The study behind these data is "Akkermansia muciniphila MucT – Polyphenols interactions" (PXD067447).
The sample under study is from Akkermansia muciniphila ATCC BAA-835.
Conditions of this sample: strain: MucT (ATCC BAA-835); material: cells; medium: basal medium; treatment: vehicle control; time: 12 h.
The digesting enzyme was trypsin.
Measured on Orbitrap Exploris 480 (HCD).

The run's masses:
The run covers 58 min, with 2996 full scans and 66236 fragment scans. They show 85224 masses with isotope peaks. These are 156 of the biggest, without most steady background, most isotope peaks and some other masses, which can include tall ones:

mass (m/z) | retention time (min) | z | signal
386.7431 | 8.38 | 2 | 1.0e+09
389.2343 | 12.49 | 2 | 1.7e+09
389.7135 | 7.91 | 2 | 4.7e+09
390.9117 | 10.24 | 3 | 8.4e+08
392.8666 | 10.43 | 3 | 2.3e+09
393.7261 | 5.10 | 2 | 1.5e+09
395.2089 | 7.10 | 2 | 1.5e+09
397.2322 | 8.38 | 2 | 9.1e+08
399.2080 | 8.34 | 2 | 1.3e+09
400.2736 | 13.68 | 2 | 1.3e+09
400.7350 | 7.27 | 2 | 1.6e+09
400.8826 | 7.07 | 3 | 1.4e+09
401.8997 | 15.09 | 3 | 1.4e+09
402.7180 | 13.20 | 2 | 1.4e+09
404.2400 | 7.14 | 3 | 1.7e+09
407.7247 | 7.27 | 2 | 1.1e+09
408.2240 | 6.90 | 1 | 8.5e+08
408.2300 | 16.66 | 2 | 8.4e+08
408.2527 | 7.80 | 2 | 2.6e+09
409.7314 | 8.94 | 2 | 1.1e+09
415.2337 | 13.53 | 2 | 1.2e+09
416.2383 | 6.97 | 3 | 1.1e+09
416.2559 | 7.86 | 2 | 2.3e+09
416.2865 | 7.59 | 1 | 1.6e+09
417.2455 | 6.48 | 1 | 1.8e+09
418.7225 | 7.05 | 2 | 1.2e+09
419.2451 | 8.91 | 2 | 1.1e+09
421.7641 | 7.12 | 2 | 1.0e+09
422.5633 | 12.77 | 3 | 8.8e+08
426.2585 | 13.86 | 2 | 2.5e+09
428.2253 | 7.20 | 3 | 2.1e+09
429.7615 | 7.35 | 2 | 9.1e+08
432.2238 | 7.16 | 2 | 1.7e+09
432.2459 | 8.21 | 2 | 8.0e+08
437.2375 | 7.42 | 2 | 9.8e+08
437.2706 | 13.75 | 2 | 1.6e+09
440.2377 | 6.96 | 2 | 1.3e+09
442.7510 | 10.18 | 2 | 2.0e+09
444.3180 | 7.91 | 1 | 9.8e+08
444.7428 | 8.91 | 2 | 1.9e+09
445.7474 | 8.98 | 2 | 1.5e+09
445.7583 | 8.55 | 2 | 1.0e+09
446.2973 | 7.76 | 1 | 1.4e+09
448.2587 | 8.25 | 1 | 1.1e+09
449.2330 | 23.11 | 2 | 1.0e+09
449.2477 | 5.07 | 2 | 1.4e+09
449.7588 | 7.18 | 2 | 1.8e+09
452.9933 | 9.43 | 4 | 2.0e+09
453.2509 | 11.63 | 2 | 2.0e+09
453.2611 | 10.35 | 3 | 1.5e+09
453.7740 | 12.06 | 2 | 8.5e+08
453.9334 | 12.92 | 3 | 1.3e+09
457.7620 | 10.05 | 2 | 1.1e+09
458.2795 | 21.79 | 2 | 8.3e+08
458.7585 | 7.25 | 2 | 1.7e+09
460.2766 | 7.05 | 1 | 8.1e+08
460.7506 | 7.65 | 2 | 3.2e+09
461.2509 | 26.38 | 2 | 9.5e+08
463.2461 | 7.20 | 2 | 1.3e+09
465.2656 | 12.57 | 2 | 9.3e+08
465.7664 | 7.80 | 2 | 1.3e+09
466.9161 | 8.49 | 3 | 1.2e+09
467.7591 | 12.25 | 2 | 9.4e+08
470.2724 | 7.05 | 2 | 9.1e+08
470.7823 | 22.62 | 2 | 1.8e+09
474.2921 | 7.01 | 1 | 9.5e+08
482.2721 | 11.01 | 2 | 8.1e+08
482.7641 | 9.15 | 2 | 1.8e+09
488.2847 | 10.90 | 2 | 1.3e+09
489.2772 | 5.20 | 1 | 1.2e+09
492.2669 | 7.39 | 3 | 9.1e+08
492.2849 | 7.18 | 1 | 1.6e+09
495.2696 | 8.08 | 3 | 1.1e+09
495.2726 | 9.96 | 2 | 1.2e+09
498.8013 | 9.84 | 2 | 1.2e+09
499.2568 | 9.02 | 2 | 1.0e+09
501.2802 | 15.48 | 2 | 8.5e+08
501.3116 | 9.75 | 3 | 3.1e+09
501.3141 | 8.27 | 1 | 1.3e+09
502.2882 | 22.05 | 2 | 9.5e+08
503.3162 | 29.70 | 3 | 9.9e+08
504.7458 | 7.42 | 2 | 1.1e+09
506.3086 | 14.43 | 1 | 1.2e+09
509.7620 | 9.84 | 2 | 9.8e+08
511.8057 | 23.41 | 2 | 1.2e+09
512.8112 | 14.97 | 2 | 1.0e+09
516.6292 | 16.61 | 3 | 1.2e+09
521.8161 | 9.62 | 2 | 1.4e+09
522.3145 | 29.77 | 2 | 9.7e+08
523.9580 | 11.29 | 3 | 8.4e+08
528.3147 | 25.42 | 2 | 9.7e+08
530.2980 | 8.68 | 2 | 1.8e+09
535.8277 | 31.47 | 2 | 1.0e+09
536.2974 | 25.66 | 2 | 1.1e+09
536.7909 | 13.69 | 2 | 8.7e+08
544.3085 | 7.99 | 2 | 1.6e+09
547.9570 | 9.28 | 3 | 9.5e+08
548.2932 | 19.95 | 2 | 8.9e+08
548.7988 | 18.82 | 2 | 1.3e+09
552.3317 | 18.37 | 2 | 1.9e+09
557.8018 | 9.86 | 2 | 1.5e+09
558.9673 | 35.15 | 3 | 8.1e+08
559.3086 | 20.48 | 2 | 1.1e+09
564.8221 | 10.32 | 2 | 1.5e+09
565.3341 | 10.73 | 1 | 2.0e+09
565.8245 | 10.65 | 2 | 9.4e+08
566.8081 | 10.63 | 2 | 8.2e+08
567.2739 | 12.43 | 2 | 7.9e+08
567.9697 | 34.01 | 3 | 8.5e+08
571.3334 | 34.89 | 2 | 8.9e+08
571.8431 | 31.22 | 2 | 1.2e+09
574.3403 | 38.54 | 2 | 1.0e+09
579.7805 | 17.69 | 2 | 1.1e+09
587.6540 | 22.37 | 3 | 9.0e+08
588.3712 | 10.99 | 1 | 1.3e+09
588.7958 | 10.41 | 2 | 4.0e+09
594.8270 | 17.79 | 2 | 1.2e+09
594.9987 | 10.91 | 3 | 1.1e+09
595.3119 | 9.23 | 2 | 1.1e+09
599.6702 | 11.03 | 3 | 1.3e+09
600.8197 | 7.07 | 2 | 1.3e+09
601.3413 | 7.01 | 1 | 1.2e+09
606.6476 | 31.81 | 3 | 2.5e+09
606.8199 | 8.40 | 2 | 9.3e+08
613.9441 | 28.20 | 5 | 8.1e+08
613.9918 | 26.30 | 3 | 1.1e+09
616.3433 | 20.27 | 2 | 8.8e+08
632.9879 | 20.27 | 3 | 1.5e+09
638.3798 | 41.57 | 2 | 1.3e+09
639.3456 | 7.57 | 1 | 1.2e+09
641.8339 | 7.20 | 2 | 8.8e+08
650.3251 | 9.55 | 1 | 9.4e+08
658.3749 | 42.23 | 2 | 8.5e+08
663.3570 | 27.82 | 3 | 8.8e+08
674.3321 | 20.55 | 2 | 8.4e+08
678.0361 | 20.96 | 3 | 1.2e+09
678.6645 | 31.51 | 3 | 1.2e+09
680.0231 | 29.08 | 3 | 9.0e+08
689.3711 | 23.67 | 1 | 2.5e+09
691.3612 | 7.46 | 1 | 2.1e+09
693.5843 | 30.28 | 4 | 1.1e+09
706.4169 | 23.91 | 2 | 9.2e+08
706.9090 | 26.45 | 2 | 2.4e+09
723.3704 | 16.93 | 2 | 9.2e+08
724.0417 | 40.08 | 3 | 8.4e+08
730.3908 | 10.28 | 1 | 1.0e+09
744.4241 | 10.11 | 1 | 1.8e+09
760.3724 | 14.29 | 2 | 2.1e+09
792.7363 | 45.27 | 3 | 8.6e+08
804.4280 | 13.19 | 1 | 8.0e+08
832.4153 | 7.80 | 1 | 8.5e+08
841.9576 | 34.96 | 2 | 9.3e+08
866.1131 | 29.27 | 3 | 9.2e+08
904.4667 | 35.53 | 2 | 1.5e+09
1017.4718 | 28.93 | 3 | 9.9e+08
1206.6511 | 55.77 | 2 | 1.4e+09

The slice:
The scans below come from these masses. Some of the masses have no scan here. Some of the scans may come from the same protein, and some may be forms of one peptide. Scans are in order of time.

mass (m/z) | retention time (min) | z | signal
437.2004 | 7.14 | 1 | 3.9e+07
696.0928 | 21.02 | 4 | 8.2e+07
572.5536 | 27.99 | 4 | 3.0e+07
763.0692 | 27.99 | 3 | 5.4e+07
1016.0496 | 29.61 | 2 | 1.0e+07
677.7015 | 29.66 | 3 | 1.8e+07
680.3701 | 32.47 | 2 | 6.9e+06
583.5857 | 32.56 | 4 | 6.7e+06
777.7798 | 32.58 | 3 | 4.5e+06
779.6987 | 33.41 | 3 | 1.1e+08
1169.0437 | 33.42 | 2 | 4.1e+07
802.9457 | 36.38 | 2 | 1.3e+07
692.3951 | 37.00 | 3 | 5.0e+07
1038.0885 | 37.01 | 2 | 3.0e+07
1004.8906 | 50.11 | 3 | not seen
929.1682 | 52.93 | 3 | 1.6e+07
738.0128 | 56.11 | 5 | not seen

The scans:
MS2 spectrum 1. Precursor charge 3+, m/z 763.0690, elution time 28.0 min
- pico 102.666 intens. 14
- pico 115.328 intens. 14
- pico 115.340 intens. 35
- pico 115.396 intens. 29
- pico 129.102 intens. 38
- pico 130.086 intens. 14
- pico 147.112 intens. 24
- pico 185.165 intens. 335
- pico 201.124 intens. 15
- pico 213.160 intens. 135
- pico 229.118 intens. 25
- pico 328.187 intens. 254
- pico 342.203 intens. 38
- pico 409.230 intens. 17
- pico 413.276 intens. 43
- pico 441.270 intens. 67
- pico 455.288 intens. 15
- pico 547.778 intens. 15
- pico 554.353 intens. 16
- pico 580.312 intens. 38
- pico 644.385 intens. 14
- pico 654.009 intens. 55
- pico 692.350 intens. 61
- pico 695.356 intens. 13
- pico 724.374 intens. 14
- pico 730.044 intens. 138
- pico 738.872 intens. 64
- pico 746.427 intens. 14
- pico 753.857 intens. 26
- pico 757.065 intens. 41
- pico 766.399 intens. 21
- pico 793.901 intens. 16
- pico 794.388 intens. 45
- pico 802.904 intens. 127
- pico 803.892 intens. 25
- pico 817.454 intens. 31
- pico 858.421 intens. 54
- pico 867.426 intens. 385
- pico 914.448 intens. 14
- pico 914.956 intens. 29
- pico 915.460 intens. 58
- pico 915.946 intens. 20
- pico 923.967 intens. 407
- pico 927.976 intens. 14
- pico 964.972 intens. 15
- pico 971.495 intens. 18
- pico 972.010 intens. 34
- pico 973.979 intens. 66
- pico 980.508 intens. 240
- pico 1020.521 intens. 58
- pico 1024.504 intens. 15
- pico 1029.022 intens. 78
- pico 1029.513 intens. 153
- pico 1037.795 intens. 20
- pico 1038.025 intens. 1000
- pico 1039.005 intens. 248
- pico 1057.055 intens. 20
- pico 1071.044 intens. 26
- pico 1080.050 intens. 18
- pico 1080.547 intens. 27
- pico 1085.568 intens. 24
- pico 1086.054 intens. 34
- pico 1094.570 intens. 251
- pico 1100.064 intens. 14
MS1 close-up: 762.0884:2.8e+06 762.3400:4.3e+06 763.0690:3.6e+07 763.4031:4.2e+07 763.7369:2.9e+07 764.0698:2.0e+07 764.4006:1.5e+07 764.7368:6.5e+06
Peak labels: 147.112 [y1 +K]; 817.454 [y7]; 409.230 [y7^2]; 580.312 [y10^2 +ARD]; 695.356 [y12^2 +TE]; 738.872 [y13^2 +S]; 802.904 [y14^2 +Q]; 867.426 [y15^2 +E]; 923.967 [y16^2 +L]; 980.508 [y17^2 +L]; 654.009 [y17^3]; 1038.025 [y18^2 +D]; 692.350 [y18^3]; 1094.570 [y19^2 +L]; 730.044 [y19^3]; 213.160 [b2 +VL]; 328.187 [b3 +D]; 441.270 [b4 +L]; 554.353 [b5 +L]; 927.976 [b16^2]; 1020.521 [b18^2 +AN]; 1071.044 [b19^2 +T]; 129.102 [y1-H2O]; 130.086 [y1-NH3]; 915.460 [y8-NH3]; 793.901 [y14-H2O^2]; 794.388 [y14-NH3^2]; 858.421 [y15-H2O^2]; 914.956 [y16-H2O^2]; 971.495 [y17-H2O^2]; 1029.022 [y18-H2O^2]; 1029.513 [y18-NH3^2]; 1085.568 [y19-H2O^2]; 1086.054 [y19-NH3^2]; 185.165 [a2]; 413.276 [a4]; 757.065 [parent-H2O^3]; 201.124 [int. LD-CO]; 229.118 [int. LD]; 342.203 [int. LDL]; 455.288 [int. LDLL]
Top candidate: VLDLLEQSTEARDRVEANTK
How sure: almost certain, 99%
Source protein: 2-amino-3-ketobutyrate coenzyme A ligase (kbl, B2ULD3)

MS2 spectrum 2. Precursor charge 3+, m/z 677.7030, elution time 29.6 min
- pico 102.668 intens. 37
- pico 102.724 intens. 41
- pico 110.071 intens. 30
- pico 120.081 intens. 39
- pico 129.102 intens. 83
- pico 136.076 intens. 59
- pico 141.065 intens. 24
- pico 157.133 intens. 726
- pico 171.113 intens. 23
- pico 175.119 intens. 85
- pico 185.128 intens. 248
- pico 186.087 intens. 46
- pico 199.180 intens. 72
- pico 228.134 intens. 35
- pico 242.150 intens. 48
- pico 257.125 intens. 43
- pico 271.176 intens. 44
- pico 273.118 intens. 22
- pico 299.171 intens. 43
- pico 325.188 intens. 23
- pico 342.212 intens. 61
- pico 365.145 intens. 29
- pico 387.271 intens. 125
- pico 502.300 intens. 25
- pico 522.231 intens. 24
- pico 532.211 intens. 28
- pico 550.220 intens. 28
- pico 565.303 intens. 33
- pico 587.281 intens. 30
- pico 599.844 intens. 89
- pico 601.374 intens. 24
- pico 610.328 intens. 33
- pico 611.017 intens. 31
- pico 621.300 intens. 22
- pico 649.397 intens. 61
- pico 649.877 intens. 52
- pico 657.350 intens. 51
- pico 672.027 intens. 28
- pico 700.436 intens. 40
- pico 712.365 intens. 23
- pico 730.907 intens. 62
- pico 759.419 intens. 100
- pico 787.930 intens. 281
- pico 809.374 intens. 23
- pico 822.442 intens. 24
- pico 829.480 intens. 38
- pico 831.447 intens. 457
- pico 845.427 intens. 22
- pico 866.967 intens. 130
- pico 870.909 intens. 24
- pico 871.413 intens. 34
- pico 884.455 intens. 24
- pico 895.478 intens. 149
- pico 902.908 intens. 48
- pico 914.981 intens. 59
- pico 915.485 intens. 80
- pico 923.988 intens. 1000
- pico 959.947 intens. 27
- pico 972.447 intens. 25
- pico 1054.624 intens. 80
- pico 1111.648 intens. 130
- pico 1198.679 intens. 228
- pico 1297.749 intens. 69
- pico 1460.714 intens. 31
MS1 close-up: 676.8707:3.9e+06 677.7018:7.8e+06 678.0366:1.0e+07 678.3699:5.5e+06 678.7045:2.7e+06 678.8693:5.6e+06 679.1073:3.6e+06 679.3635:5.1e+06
Peak labels: 175.119 [y1 +R]; 387.271 [y3 +VL]; 502.300 [y4 +D]; 700.436 [y6 +VV]; 829.480 [y7 +E]; 1054.624 [y9 +PK]; 1111.648 [y10 +G]; 1198.679 [y11 +S]; 599.844 [y11^2]; 1297.749 [y12 +V]; 730.907 [y13^2 +Y]; 759.419 [y14^2 +G]; 787.930 [y15^2 +G]; 831.447 [y16^2 +S]; 866.967 [y17^2 +A]; 895.478 [y18^2 +G]; 923.988 [y19^2 +G]; 185.128 [b2 +AL]; 242.150 [b3 +G]; 299.171 [b4 +G]; 271.176 [y2-NH3]; 342.212 [y6-NH3^2]; 822.442 [y16-H2O^2]; 914.981 [y19-H2O^2]; 157.133 [a2]; 672.027 [parent-NH3^3]; 171.113 [int. LG]; 186.087 [int. GGA]; 228.134 [int. LGG]; 273.118 [int. GGAS]; 365.145 [int. SGGY]; 136.076 [imm. Y]; 915.485 [y19-H2O^2 iso1]
Top candidate: ALGGASGGYVSGPKEVVDVLR
How sure: almost certain, 99%
Source protein: 2-amino-3-ketobutyrate coenzyme A ligase (kbl, B2ULD3)

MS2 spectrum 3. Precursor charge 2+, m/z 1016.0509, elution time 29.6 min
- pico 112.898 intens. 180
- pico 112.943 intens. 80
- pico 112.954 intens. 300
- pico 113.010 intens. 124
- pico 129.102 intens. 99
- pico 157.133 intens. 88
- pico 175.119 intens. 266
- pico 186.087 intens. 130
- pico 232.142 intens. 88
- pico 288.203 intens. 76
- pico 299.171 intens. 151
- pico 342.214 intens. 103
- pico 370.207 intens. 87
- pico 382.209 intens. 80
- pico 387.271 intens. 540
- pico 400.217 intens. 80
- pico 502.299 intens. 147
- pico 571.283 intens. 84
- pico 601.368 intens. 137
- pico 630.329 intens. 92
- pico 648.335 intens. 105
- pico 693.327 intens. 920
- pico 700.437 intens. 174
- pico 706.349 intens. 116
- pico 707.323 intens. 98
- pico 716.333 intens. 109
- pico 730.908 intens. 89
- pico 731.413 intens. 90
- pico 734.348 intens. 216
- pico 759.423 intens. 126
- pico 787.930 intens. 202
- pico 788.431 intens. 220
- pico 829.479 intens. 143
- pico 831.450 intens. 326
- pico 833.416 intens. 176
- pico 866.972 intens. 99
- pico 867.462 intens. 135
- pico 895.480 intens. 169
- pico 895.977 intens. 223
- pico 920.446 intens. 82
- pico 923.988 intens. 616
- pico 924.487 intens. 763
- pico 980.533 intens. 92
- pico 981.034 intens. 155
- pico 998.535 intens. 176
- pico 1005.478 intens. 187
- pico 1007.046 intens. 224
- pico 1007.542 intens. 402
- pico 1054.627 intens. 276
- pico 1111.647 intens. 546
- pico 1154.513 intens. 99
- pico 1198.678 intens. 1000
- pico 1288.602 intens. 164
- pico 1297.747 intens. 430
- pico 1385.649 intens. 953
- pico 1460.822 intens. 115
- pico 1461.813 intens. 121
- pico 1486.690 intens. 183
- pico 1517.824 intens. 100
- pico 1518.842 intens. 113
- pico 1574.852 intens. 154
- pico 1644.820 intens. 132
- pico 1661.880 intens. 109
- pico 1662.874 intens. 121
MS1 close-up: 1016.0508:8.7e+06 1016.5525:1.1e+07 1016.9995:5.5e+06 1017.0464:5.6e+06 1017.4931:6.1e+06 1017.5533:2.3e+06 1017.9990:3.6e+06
The same neutral mass as scan 2, at another charge and at about the same time. Shared peaks include that scan's y12, y13^2, y14^2, y15^2, y16^2, y17^2, y18^2 and y19^2.
Peak labels: 175.119 [y1 +R]; 288.203 [y2 +L]; 387.271 [y3 +V]; 502.299 [y4 +D]; 601.368 [y5 +V]; 700.437 [y6 +V]; 829.479 [y7 +E]; 1054.627 [y9 +PK]; 1111.647 [y10 +G]; 1198.678 [y11 +S]; 1297.747 [y12 +V]; 1460.822 [y13 +Y]; 730.908 [y13^2]; 1517.824 [y14 +G]; 759.423 [y14^2]; 1574.852 [y15 +G]; 787.930 [y15^2]; 1661.880 [y16 +S]; 831.450 [y16^2]; 866.972 [y17^2 +A]; 895.480 [y18^2 +G]; 923.988 [y19^2 +G]; 980.533 [y20^2 +L]; 299.171 [b4]; 370.207 [b5 +A]; 571.283 [b8 +SGG]; 734.348 [b9 +Y]; 833.416 [b10 +V]; 920.446 [b11 +S]; 1644.820 [b18]; 716.333 [b9-H2O]; 157.133 [a2]; 342.214 [a5]; 706.349 [a9]; 1007.046 [parent-H2O^2]; 1007.542 [parent-NH3^2]; 186.087 [int. GGA]; 731.413 [y13^2 iso1]; 788.431 [y15^2 iso1]; 895.977 [y18^2 iso1]; 924.487 [y19^2 iso1]; 981.034 [y20^2 iso1]; 1461.813 [y13 iso1]; 1662.874 [y16 iso1]
Top candidate: ALGGASGGYVSGPKEVVDVLR
How sure: almost certain, 99%
Source protein: 2-amino-3-ketobutyrate coenzyme A ligase (kbl, B2ULD3)

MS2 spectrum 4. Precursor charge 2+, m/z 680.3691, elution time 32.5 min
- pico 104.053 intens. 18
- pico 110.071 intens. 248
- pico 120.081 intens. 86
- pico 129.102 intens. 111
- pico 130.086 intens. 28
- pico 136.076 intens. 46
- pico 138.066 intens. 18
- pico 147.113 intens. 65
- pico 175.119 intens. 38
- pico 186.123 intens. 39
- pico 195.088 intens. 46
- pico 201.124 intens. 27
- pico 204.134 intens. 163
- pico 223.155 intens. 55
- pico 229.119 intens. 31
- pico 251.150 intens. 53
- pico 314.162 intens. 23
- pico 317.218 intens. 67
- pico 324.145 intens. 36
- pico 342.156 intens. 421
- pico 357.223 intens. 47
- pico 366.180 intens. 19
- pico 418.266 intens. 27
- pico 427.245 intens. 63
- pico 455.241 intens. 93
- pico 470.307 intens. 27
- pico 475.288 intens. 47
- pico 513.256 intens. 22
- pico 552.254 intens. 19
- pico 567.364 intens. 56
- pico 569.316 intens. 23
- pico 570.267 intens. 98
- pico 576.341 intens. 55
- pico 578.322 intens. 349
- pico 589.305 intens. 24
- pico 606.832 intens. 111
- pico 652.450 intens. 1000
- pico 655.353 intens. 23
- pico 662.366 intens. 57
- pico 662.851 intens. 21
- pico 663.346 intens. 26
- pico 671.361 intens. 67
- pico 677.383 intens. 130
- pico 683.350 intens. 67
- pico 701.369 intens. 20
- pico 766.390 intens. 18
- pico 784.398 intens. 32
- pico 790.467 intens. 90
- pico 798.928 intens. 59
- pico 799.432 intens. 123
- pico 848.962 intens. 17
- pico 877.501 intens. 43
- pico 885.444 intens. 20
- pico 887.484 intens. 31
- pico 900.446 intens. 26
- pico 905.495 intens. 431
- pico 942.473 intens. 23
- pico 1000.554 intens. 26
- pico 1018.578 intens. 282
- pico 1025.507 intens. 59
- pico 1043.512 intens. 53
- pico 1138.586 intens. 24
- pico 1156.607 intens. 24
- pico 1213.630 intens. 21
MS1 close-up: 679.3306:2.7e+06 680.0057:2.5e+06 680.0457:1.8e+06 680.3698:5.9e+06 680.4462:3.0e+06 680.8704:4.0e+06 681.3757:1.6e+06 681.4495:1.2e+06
Peak labels: 147.113 [y1 +K]; 204.134 [y2 +G]; 317.218 [y3 +L]; 418.266 [y4 +T]; 475.288 [y5 +G]; 576.341 [y6 +T]; 677.383 [y7 +T]; 790.467 [y8 +I]; 905.495 [y9 +D]; 1018.578 [y10 +I]; 578.322 [y11^2 +H]; 606.832 [y12^2 +G]; 342.156 [b3 +FGH]; 455.241 [b4 +I]; 570.267 [b5 +D]; 683.350 [b6 +I]; 784.398 [b7 +T]; 885.444 [b8 +T]; 942.473 [b9 +G]; 1043.512 [b10 +T]; 1156.607 [b11 +L]; 1213.630 [b12 +G]; 129.102 [y1-H2O]; 130.086 [y1-NH3]; 186.123 [y2-H2O]; 887.484 [y9-H2O]; 569.316 [y11-H2O^2]; 324.145 [b3-H2O]; 552.254 [b5-H2O]; 766.390 [b7-H2O]; 1025.507 [b10-H2O]; 513.256 [b10-H2O^2]; 1138.586 [b11-H2O]; 314.162 [a3]; 427.245 [a4]; 655.353 [a6]; 671.361 [parent-H2O^2]; 195.088 [int. GH]; 201.124 [int. ID-CO]; 223.155 [int. HI-CO]; 229.119 [int. ID]; 251.150 [int. HI]; 366.180 [int. HID]; 110.071 [imm. H]; 120.081 [imm. F]
Top candidate: FGHIDITTGTLGK
How sure: almost certain, 99%
Source protein: 2-amino-3-ketobutyrate coenzyme A ligase (kbl, B2ULD3)

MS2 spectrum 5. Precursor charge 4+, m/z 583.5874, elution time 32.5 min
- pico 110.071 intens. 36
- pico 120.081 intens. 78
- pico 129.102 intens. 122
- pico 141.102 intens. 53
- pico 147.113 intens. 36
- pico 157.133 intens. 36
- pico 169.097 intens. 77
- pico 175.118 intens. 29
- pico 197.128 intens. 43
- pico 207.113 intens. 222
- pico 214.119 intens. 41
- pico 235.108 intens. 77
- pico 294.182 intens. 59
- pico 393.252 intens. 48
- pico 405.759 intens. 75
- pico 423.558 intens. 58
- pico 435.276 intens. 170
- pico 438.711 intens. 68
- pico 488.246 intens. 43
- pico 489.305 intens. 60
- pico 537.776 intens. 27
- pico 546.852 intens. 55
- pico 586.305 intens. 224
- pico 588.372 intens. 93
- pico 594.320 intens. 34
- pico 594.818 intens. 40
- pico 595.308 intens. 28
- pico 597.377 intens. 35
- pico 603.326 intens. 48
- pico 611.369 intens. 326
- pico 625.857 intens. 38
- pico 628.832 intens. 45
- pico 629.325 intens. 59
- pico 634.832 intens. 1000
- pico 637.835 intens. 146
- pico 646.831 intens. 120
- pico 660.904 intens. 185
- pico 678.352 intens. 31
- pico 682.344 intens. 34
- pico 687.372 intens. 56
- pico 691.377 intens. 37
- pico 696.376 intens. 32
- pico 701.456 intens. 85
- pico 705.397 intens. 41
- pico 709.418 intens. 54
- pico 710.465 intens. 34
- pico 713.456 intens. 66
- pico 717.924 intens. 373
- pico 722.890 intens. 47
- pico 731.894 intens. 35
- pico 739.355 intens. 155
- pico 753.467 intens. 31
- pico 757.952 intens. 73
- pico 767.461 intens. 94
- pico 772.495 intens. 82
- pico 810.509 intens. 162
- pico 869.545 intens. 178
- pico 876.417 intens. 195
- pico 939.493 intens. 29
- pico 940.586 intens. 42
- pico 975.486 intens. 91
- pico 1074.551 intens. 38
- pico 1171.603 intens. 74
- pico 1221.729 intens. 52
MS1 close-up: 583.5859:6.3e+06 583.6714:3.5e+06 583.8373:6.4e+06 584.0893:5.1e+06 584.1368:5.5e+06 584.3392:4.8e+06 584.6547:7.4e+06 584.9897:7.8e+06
Peak labels: 147.113 [y1 +K]; 489.305 [y5]; 588.372 [y6 +V]; 701.456 [y7 +I]; 772.495 [y8 +A]; 869.545 [y9 +P]; 435.276 [y9^2]; 940.586 [y10 +A]; 603.326 [b10^2]; 696.376 [b12^2 +SV]; 731.894 [b13^2 +A]; 691.377 [b20^3]; 129.102 [y1-H2O]; 120.081 [b2-H2O^2]; 594.320 [b10-H2O^2]; 637.835 [b11-H2O^2]; 687.372 [b12-H2O^2]; 722.890 [b13-H2O^2]; 594.818 [b10-H2O^2 iso1]
Top candidate: QKARPYLFSNSVAPAIVAASIK
How sure: highly likely, 90%
Source protein: 2-amino-3-ketobutyrate coenzyme A ligase (kbl, B2ULD3)

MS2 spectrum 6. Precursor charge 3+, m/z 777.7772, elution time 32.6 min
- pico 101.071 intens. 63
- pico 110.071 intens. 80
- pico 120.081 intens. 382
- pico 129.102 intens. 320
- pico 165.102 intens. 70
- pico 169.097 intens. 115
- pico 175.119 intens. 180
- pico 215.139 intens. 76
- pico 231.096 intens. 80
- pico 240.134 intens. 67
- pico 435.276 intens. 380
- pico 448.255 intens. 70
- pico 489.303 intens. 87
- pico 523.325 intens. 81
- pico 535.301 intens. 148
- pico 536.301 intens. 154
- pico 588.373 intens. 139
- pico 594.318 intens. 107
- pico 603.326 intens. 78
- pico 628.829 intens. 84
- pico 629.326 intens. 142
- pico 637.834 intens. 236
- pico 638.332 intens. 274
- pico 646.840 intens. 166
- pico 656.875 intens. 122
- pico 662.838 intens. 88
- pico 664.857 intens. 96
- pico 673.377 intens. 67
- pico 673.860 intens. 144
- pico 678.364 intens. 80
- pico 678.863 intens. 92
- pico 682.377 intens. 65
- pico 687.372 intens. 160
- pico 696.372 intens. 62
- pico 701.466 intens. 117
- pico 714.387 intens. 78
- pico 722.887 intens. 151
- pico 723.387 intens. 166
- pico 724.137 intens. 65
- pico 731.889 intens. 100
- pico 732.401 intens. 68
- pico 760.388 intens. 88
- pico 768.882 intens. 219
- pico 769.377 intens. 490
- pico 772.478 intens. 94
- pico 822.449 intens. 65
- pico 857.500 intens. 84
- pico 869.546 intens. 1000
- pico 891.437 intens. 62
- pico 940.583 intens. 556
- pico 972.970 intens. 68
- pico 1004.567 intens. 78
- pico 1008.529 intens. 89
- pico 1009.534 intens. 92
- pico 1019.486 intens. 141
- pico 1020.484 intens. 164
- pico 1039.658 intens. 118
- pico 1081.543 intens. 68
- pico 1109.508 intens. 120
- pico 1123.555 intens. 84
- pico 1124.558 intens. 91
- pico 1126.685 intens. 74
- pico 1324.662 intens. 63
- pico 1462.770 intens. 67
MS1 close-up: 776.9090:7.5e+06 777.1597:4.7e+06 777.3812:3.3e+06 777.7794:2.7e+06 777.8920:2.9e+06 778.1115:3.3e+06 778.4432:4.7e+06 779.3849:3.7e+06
The same neutral mass as scan 5, in a different charge state and at about the same time. Shared peaks include that scan's b12^2, b13^2, y5, y6, y7, y9, y9^2 and y10.
Peak labels: 489.303 [y5]; 588.373 [y6 +V]; 701.466 [y7 +I]; 869.546 [y9 +PA]; 435.276 [y9^2]; 940.583 [y10 +A]; 1039.658 [y11 +V]; 1126.685 [y12 +S]; 857.500 [b7]; 1004.567 [b8 +F]; 603.326 [b10^2 +SN]; 646.840 [b11^2 +S]; 696.372 [b12^2 +V]; 1462.770 [b13 +A]; 731.889 [b13^2]; 129.102 [y1-H2O]; 240.134 [b2-NH3]; 120.081 [b2-H2O^2]; 594.318 [b10-H2O^2]; 637.834 [b11-H2O^2]; 638.332 [b11-NH3^2]; 687.372 [b12-H2O^2]; 722.887 [b13-H2O^2]; 723.387 [b13-NH3^2]; 101.071 [a1]; 169.097 [int. AP]; 523.325 [int. PAIVAA]
Top candidate: QKARPYLFSNSVAPAIVAASIK
How sure: highly likely, 90%
Source protein: 2-amino-3-ketobutyrate coenzyme A ligase (kbl, B2ULD3)

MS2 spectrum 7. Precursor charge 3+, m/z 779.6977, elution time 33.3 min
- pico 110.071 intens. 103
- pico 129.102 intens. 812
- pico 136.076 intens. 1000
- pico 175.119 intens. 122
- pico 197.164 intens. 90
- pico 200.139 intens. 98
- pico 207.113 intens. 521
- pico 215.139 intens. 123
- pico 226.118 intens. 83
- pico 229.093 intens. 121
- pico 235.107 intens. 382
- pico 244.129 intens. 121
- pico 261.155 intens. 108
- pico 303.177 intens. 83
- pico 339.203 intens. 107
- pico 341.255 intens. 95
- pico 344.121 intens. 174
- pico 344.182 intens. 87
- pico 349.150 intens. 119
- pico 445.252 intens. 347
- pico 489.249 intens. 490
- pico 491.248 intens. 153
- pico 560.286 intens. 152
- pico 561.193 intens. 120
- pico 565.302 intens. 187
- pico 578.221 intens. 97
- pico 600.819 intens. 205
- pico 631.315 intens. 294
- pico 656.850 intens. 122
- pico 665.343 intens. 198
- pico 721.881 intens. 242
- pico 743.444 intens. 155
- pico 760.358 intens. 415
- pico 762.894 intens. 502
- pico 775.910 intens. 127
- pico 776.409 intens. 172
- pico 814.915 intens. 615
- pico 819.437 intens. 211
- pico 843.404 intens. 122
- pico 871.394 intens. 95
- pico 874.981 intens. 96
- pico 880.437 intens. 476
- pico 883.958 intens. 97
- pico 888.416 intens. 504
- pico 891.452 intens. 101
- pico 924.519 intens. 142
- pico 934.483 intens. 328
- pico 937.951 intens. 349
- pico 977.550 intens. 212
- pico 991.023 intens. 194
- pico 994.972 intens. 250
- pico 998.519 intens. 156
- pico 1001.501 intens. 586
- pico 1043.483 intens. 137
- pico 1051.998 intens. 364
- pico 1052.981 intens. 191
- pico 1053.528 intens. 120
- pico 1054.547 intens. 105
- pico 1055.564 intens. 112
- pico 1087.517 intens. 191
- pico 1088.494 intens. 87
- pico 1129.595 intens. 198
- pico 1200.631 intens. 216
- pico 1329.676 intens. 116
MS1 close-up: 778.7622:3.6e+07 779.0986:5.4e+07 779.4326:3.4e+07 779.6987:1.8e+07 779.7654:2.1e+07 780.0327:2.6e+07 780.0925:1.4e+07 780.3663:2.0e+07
Peak labels: 175.119 [y1 +R]; 303.177 [y3 +GA]; 445.252 [y5 +AA]; 631.315 [y7 +AD]; 760.358 [y8 +E]; 888.416 [y9 +Q]; 1001.501 [y10 +L]; 1129.595 [y11 +K]; 565.302 [y11^2]; 1200.631 [y12 +A]; 600.819 [y12^2]; 1329.676 [y13 +E]; 665.343 [y13^2]; 721.881 [y14^2 +L]; 814.915 [y16^2 +AD]; 880.437 [y17^2 +M]; 937.951 [y18^2 +D]; 994.972 [y19^2 +N]; 1051.998 [y20^2 +N]; 1087.517 [y21^2 +A]; 235.107 [b2 +YA]; 349.150 [b3 +N]; 578.221 [b5 +ND]; 871.394 [y9-NH3]; 1043.483 [y20-NH3^2]; 561.193 [b5-NH3]; 207.113 [a2]; 200.139 [int. AK]; 229.093 [int. NN]; 344.121 [int. NND]; 136.076 [imm. Y]
Top candidate: YANNDMADLEAKLQEADAAGAR
How sure: almost certain, 99%
Source protein: 2-amino-3-ketobutyrate coenzyme A ligase (kbl, B2ULD3)

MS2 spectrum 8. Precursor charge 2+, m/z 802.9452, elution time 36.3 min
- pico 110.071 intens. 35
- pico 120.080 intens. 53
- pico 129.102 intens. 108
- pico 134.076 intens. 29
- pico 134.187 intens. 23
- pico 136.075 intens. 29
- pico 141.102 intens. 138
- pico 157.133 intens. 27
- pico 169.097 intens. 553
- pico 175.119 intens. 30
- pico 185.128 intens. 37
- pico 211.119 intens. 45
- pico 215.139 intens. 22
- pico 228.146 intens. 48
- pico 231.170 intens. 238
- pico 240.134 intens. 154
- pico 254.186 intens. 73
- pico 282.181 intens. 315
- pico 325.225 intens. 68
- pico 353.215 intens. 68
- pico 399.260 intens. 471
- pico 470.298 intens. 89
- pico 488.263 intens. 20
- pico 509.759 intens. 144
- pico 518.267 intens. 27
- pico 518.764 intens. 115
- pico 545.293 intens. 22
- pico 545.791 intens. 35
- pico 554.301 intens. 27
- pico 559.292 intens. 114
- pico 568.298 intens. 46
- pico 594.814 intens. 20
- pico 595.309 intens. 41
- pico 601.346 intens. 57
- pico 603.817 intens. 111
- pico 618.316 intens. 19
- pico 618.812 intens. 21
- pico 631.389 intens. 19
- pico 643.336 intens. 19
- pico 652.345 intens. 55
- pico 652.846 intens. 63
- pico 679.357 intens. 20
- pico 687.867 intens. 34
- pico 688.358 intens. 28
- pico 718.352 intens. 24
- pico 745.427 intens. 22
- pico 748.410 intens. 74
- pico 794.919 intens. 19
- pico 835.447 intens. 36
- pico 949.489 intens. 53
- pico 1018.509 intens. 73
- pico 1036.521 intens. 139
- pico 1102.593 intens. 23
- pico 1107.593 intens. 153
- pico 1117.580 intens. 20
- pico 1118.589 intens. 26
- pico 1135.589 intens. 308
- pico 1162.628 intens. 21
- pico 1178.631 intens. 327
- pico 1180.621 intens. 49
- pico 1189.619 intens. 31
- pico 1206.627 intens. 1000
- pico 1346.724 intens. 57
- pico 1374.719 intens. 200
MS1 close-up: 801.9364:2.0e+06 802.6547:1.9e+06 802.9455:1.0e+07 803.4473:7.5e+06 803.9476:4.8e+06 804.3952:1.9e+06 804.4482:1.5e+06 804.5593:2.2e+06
Peak labels: 231.170 [y2 +IV]; 399.260 [y4 +PA]; 470.298 [y5 +A]; 228.146 [b2 +AR]; 488.263 [b4 +PY]; 601.346 [b5 +L]; 748.410 [b6 +F]; 835.447 [b7 +S]; 949.489 [b8 +N]; 1036.521 [b9 +S]; 518.764 [b9^2]; 1135.589 [b10 +V]; 568.298 [b10^2]; 1206.627 [b11 +A]; 603.817 [b11^2]; 652.345 [b12^2 +P]; 1374.719 [b13 +A]; 687.867 [b13^2]; 211.119 [b2-NH3]; 1018.509 [b9-H2O]; 509.759 [b9-H2O^2]; 1117.580 [b10-H2O]; 559.292 [b10-H2O^2]; 594.814 [b11-H2O^2]; 595.309 [b11-NH3^2]; 643.336 [b12-H2O^2]; 1107.593 [a10]; 1178.631 [a11]; 1346.724 [a13]; 141.102 [int. AP-CO]; 157.133 [int. AI-CO]; 169.097 [int. AP]; 185.128 [int. AI]; 240.134 [int. APA]; 282.181 [int. PAI]; 120.080 [imm. F]; 136.075 [imm. Y]; 652.846 [b12^2 iso1]; 1118.589 [b10-H2O iso1]
Top candidate: ARPYLFSNSVAPAIV
How sure: almost certain, 99%
Source protein: 2-amino-3-ketobutyrate coenzyme A ligase (kbl, B2ULD3)

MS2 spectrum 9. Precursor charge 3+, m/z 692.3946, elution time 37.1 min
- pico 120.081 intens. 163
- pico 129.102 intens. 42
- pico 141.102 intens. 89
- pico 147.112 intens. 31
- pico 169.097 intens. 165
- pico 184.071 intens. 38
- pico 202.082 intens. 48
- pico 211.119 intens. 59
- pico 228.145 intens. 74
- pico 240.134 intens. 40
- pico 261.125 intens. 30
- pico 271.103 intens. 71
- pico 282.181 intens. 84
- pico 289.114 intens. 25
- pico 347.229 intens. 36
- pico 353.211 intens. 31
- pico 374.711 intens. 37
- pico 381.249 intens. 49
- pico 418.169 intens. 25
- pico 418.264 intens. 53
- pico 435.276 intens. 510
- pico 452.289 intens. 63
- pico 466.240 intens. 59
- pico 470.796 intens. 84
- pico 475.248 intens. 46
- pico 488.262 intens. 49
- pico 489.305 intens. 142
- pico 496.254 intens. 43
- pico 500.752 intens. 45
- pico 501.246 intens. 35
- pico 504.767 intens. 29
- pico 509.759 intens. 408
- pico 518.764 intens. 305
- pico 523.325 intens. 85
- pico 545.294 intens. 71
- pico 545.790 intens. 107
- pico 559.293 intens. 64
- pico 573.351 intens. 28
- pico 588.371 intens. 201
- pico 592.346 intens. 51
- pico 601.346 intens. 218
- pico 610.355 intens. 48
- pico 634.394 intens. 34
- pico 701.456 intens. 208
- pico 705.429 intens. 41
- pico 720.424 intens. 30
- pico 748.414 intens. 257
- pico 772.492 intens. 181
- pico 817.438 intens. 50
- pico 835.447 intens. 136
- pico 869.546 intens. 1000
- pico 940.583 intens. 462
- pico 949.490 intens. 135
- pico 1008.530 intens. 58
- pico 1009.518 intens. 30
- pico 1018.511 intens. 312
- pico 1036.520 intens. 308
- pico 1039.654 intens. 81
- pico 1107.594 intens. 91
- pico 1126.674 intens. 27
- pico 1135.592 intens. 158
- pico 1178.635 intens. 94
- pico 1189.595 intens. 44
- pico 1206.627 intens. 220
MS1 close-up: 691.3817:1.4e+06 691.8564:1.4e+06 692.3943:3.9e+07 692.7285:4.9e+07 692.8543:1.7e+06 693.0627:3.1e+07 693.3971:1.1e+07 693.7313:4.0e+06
Compared with scan 6, this peptide measures about 256.15 Da lighter. Recurring here: scan 6's y5, y6, y7, y9, y9^2, y10, y11 and y12. Moved by the same mass, divided by the ion's charge: scan 6's b7 to 601.346 (b5 here), b8 to 748.414 (b6 here), b10^2 to 475.248 (b8^2 here), b11^2 to 518.764 (b9^2 here), b13 to 1206.627 (b11 here).
Peak labels: 147.112 [y1 +K]; 347.229 [y3 +SI]; 418.264 [y4 +A]; 489.305 [y5 +A]; 588.371 [y6 +V]; 701.456 [y7 +I]; 772.492 [y8 +A]; 869.546 [y9 +P]; 435.276 [y9^2]; 940.583 [y10 +A]; 470.796 [y10^2]; 1039.654 [y11 +V]; 1126.674 [y12 +S]; 228.145 [b2 +AR]; 488.262 [b4 +PY]; 601.346 [b5 +L]; 748.414 [b6 +F]; 374.711 [b6^2]; 835.447 [b7 +S]; 949.490 [b8 +N]; 475.248 [b8^2]; 1036.520 [b9 +S]; 518.764 [b9^2]; 1135.592 [b10 +V]; 1206.627 [b11 +A]; 129.102 [y1-H2O]; 211.119 [b2-NH3]; 817.438 [b7-H2O]; 466.240 [b8-H2O^2]; 1018.511 [b9-H2O]; 509.759 [b9-H2O^2]; 559.293 [b10-H2O^2]; 1189.595 [b11-NH3]; 573.351 [a5]; 720.424 [a6]; 1008.530 [a9]; 1107.594 [a10]; 1178.635 [a11]; 141.102 [int. AP-CO]; 169.097 [int. AP]; 184.071 [int. SN-H2O]; 202.082 [int. SN]; 240.134 [int. APA]; 261.125 [int. PY]; 271.103 [int. SNS-H2O]; 282.181 [int. PAI]; 289.114 [int. SNS]; 381.249 [int. PAIV]; 452.289 [int. PAIVA]; 523.325 [int. PAIVAA]; 120.081 [imm. F]
Top candidate: ARPYLFSNSVAPAIVAASIK
How sure: almost certain, 99%
Source protein: 2-amino-3-ketobutyrate coenzyme A ligase (kbl, B2ULD3)

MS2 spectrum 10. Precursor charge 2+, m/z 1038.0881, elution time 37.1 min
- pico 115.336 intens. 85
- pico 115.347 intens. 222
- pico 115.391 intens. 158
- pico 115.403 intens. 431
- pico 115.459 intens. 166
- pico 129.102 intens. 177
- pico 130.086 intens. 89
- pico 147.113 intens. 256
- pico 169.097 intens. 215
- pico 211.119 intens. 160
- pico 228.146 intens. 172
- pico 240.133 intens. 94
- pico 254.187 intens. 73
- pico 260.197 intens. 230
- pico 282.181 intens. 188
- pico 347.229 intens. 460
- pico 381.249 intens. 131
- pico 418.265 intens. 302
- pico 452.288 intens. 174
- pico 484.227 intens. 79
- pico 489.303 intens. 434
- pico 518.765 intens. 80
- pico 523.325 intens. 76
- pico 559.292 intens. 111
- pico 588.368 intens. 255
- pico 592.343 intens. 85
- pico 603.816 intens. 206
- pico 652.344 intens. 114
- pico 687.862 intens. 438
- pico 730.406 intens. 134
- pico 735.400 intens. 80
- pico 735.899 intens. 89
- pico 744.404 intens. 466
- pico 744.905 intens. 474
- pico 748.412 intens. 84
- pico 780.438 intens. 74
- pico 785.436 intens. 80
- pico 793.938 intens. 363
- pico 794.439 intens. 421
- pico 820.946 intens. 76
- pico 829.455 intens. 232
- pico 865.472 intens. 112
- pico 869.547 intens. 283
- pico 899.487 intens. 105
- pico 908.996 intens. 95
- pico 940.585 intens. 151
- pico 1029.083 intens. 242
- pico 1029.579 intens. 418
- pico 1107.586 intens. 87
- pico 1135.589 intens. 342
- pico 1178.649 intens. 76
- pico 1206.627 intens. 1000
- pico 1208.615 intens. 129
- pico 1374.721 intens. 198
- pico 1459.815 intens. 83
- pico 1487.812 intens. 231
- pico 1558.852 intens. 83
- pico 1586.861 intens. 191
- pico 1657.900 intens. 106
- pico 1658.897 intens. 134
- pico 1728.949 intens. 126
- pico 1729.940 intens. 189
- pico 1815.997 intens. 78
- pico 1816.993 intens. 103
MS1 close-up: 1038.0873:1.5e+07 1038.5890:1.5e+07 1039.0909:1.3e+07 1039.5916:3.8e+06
The same neutral mass as scan 9, in a different charge state and at about the same time. Shared peaks include that scan's b11, y1, y3, y4, y5, y6, y9 and y10.
Peak labels: 147.113 [y1 +K]; 260.197 [y2 +I]; 347.229 [y3 +S]; 418.265 [y4 +A]; 489.303 [y5 +A]; 588.368 [y6 +V]; 869.547 [y9 +PAI]; 940.585 [y10 +A]; 228.146 [b2 +AR]; 748.412 [b6]; 1135.589 [b10]; 1206.627 [b11 +A]; 603.816 [b11^2]; 652.344 [b12^2 +P]; 1374.721 [b13 +A]; 687.862 [b13^2]; 1487.812 [b14 +I]; 744.404 [b14^2]; 1586.861 [b15 +V]; 793.938 [b15^2]; 1657.900 [b16 +A]; 829.455 [b16^2]; 1728.949 [b17 +A]; 129.102 [y1-H2O]; 130.086 [y1-NH3]; 211.119 [b2-NH3]; 730.406 [b6-H2O]; 559.292 [b10-H2O^2]; 735.400 [b14-H2O^2]; 735.899 [b14-NH3^2]; 820.946 [b16-NH3^2]; 899.487 [b18-H2O^2]; 1459.815 [a14]; 1029.083 [parent-H2O^2]; 1029.579 [parent-NH3^2]; 169.097 [int. AP]; 240.133 [int. APA]; 282.181 [int. PAI]; 381.249 [int. PAIV]; 452.288 [int. PAIVA]; 523.325 [int. PAIVAA]; 744.905 [b14^2 iso1]; 794.439 [b15^2 iso1]; 1658.897 [b16 iso1]; 1729.940 [b17 iso1]
Top candidate: ARPYLFSNSVAPAIVAASIK
How sure: almost certain, 99%
Source protein: 2-amino-3-ketobutyrate coenzyme A ligase (kbl, B2ULD3)

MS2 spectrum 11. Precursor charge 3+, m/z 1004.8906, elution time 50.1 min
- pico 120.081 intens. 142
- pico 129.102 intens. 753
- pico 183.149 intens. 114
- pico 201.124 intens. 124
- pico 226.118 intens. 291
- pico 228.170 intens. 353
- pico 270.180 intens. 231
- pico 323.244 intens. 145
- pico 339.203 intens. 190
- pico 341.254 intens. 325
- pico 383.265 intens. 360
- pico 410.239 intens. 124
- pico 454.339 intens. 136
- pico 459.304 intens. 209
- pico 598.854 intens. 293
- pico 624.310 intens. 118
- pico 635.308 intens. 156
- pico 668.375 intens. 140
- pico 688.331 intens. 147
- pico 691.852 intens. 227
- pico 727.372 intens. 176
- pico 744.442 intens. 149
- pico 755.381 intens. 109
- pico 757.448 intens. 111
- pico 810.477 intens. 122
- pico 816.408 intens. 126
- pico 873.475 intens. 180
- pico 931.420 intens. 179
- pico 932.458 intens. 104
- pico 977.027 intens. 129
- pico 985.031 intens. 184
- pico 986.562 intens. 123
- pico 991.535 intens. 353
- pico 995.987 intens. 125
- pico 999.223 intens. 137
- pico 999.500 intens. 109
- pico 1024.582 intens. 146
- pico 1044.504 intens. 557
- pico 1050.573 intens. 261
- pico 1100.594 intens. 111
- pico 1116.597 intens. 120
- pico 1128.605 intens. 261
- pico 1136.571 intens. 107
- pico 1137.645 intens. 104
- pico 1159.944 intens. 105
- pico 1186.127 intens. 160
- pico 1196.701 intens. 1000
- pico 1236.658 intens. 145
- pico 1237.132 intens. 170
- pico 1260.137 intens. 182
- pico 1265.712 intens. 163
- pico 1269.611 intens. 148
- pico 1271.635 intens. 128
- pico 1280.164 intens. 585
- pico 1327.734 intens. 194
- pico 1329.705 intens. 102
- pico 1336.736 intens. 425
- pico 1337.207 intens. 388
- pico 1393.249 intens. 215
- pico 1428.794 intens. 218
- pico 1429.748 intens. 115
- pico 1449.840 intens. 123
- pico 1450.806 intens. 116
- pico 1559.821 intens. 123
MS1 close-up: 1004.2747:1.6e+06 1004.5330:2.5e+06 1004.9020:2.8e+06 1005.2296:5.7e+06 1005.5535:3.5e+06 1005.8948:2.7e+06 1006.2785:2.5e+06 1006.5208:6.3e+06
Peak labels: 668.375 [y6]; 1024.582 [y9 +DKI]; 1137.645 [y10 +L]; 1265.712 [y11 +Q]; 1336.736 [y12 +A]; 1449.840 [y13 +I]; 810.477 [y15^2 +GI]; 977.027 [y18^2 +SMD]; 1050.573 [y19^2 +F]; 1128.605 [y21^2 +GV]; 1186.127 [y22^2 +D]; 1236.658 [y23^2 +T]; 1280.164 [y24^2 +S]; 1393.249 [y26^2 +LI]; 228.170 [b2 +VK]; 341.254 [b3 +L]; 454.339 [b4 +I]; 757.448 [b7 +STD]; 1116.597 [b21^2]; 129.102 [y1-H2O]; 201.124 [y2-NH3]; 1271.635 [y24-NH3^2]; 323.244 [b3-H2O]; 999.223 [parent-NH3^3]; 120.081 [imm. F]
Top candidate: VKLISTDGVFSMDGIIAQLDKIHELAAK
How sure: almost certain, 99%
Source protein: 2-amino-3-ketobutyrate coenzyme A ligase (kbl, B2ULD3)
Likely co-fragmented peptide: DLQKEEGMLPQIAMTMPLLEGLDGVRK/3 at m/z 1004.85, with 459.304 [y4]; 744.442 [y7]; 873.475 [y8]; 931.420 [b8]; 986.562 [y9]; 1044.504 [b9]; 1196.701 [y11]; 1269.611 [b11]; 1327.734 [y12]; 1428.794 [y13]; 1559.821 [y14]

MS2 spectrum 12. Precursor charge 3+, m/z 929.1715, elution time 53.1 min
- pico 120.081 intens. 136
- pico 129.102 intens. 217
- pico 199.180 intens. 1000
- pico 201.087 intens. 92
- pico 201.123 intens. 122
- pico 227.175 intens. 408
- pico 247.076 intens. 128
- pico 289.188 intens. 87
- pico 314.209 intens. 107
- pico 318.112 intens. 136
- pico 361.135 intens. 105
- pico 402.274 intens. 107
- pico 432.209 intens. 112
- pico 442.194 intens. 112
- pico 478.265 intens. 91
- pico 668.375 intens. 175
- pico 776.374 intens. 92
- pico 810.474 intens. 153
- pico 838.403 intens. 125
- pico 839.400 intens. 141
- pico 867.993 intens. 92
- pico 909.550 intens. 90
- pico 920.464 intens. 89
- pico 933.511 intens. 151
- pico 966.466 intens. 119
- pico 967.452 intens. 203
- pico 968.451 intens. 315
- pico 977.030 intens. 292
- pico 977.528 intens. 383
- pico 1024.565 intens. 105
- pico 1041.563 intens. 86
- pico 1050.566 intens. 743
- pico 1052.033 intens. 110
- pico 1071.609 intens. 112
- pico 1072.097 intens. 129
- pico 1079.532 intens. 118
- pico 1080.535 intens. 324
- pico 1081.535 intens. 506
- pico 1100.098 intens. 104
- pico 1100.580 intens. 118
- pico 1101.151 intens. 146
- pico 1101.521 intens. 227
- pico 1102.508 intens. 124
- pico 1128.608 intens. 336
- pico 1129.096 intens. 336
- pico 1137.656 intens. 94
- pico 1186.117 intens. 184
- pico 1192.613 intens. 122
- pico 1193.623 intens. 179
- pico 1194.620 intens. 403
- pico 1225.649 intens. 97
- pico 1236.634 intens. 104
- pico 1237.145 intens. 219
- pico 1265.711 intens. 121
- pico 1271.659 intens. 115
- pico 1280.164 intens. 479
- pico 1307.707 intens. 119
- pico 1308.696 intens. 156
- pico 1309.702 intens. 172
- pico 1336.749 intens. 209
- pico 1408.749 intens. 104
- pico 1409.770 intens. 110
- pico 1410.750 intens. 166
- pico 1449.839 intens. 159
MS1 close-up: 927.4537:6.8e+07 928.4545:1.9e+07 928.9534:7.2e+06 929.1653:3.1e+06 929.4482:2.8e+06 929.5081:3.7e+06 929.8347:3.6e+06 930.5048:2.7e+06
Relative to scan 11, this peptide measures about 227.16 Da lighter. Recurring here: scan 11's y13, y15^2, y18^2, y19^2, y21^2, y22^2, y23^2 and y24^2. Shifted by that mass: scan 11's b4 to 227.175 (b2 here).
Peak labels: 289.188 [y3 +AAK]; 402.274 [y4 +L]; 668.375 [y6 +HE]; 909.550 [y8 +KI]; 1024.565 [y9 +D]; 1137.656 [y10 +L]; 1265.711 [y11 +Q]; 1336.749 [y12 +A]; 1449.839 [y13 +I]; 810.474 [y15^2 +GI]; 867.993 [y16^2 +D]; 933.511 [y17^2 +M]; 977.030 [y18^2 +S]; 1050.566 [y19^2 +F]; 1100.098 [y20^2 +V]; 1128.608 [y21^2 +G]; 1186.117 [y22^2 +D]; 1236.634 [y23^2 +T]; 1280.164 [y24^2 +S]; 227.175 [b2 +LI]; 314.209 [b3 +S]; 920.464 [b9]; 1192.613 [b22^2]; 129.102 [y1-H2O]; 201.123 [y2-NH3]; 1041.563 [y19-H2O^2]; 1271.659 [y24-NH3^2]; 199.180 [a2]; 247.076 [int. MD]; 361.135 [int. STDG]; 120.081 [imm. F]; 977.528 [y18^2 iso1]; 1237.145 [y23^2 iso1]
Top candidate: LISTDGVFSMDGIIAQLDKIHELAAK
How sure: highly likely, 90%
Source protein: 2-amino-3-ketobutyrate coenzyme A ligase (kbl, B2ULD3)

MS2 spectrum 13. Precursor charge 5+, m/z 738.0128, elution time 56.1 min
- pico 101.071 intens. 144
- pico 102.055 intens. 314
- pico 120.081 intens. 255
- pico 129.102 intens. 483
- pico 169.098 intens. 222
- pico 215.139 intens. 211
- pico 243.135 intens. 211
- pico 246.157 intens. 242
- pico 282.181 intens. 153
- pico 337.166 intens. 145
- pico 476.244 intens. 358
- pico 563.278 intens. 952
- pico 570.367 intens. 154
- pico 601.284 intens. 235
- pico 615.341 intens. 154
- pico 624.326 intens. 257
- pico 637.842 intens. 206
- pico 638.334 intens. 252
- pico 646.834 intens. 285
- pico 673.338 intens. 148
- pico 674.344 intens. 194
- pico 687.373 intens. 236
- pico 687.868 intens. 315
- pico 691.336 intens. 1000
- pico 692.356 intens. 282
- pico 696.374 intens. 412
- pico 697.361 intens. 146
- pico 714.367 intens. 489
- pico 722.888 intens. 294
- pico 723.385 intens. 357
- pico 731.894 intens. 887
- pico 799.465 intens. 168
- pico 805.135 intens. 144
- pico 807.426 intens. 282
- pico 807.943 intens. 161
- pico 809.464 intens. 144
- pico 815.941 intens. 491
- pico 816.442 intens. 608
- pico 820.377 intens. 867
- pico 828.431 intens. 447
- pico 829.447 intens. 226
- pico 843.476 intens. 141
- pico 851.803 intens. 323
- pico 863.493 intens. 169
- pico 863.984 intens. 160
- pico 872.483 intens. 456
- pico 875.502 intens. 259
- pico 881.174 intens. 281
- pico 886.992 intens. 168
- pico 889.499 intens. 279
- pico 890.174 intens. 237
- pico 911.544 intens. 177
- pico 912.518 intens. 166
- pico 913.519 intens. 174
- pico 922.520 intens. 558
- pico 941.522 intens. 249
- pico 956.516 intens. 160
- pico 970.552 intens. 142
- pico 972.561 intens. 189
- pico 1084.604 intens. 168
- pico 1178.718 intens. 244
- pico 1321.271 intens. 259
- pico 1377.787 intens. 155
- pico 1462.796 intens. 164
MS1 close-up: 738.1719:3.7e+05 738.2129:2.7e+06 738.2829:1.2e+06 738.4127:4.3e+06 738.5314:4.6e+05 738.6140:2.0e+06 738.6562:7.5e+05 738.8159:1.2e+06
Compared with scan 6, this peptide measures about 1354.72 Da heavier. Recurring here: scan 6's b11^2, b12^2, b13 and b13^2.
Peak labels: 246.157 [y2 +AR]; 476.244 [y4 +TE]; 563.278 [y5 +S]; 691.336 [y6 +Q]; 820.377 [y7 +E]; 637.842 [y11^2]; 687.373 [y12^2 +V]; 807.943 [y14^2 +IK]; 886.992 [y16^2 +AS]; 922.520 [y17^2 +A]; 615.341 [y17^3]; 646.834 [b11^2]; 696.374 [b12^2 +V]; 1462.796 [b13 +A]; 731.894 [b13^2]; 815.941 [b15^2 +PA]; 872.483 [b16^2 +I]; 673.338 [y6-H2O]; 337.166 [y6-H2O^2]; 638.334 [b11-NH3^2]; 687.868 [b12-NH3^2]; 722.888 [b13-H2O^2]; 723.385 [b13-NH3^2]; 807.426 [b15-NH3^2]; 863.984 [b16-NH3^2]; 913.519 [b17-NH3^2]; 1084.604 [b21-NH3^2]; 101.071 [a1]; 169.098 [int. AP]; 215.139 [int. LE-CO]; 243.135 [int. LE]; 282.181 [int. PAI]; 102.055 [imm. E]; 120.081 [imm. F]; 816.442 [b15^2 iso1]
Top candidate: QKARPYLFSNSVAPAIVAASIKVLDLLEQSTEAR
How sure: highly likely, 90%
Source protein: 2-amino-3-ketobutyrate coenzyme A ligase (kbl, B2ULD3)

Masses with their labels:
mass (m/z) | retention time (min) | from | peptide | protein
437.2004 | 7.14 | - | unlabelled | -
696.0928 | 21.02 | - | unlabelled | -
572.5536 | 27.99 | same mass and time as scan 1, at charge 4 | VLDLLEQSTEARDRVEANTK | kbl
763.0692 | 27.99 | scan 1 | VLDLLEQSTEARDRVEANTK | kbl
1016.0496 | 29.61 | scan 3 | ALGGASGGYVSGPKEVVDVLR | kbl
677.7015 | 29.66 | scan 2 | ALGGASGGYVSGPKEVVDVLR | kbl
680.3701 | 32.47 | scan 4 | FGHIDITTGTLGK | kbl
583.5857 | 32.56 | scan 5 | QKARPYLFSNSVAPAIVAASIK | kbl
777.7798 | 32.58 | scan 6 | QKARPYLFSNSVAPAIVAASIK | kbl
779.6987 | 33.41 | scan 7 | YANNDMADLEAKLQEADAAGAR | kbl
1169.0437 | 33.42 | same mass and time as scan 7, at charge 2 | YANNDMADLEAKLQEADAAGAR | kbl
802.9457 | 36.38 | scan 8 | ARPYLFSNSVAPAIV | kbl
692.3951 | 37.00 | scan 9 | ARPYLFSNSVAPAIVAASIK | kbl
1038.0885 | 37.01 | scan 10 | ARPYLFSNSVAPAIVAASIK | kbl
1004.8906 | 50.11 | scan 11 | VKLISTDGVFSMDGIIAQLDKIHELAAK | kbl
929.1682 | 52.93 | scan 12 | LISTDGVFSMDGIIAQLDKIHELAAK | kbl
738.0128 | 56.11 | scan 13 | QKARPYLFSNSVAPAIVAASIKVLDLLEQSTEAR | kbl

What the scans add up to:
- Scans 1, 2, 3, 4, 5, 6, 7, 8, 9, 10, 11, 12 and 13: 10 peptides of 2-amino-3-ketobutyrate coenzyme A ligase (kbl, B2ULD3). These scans cover residues 154-203 and 233-308 of its 399 residues.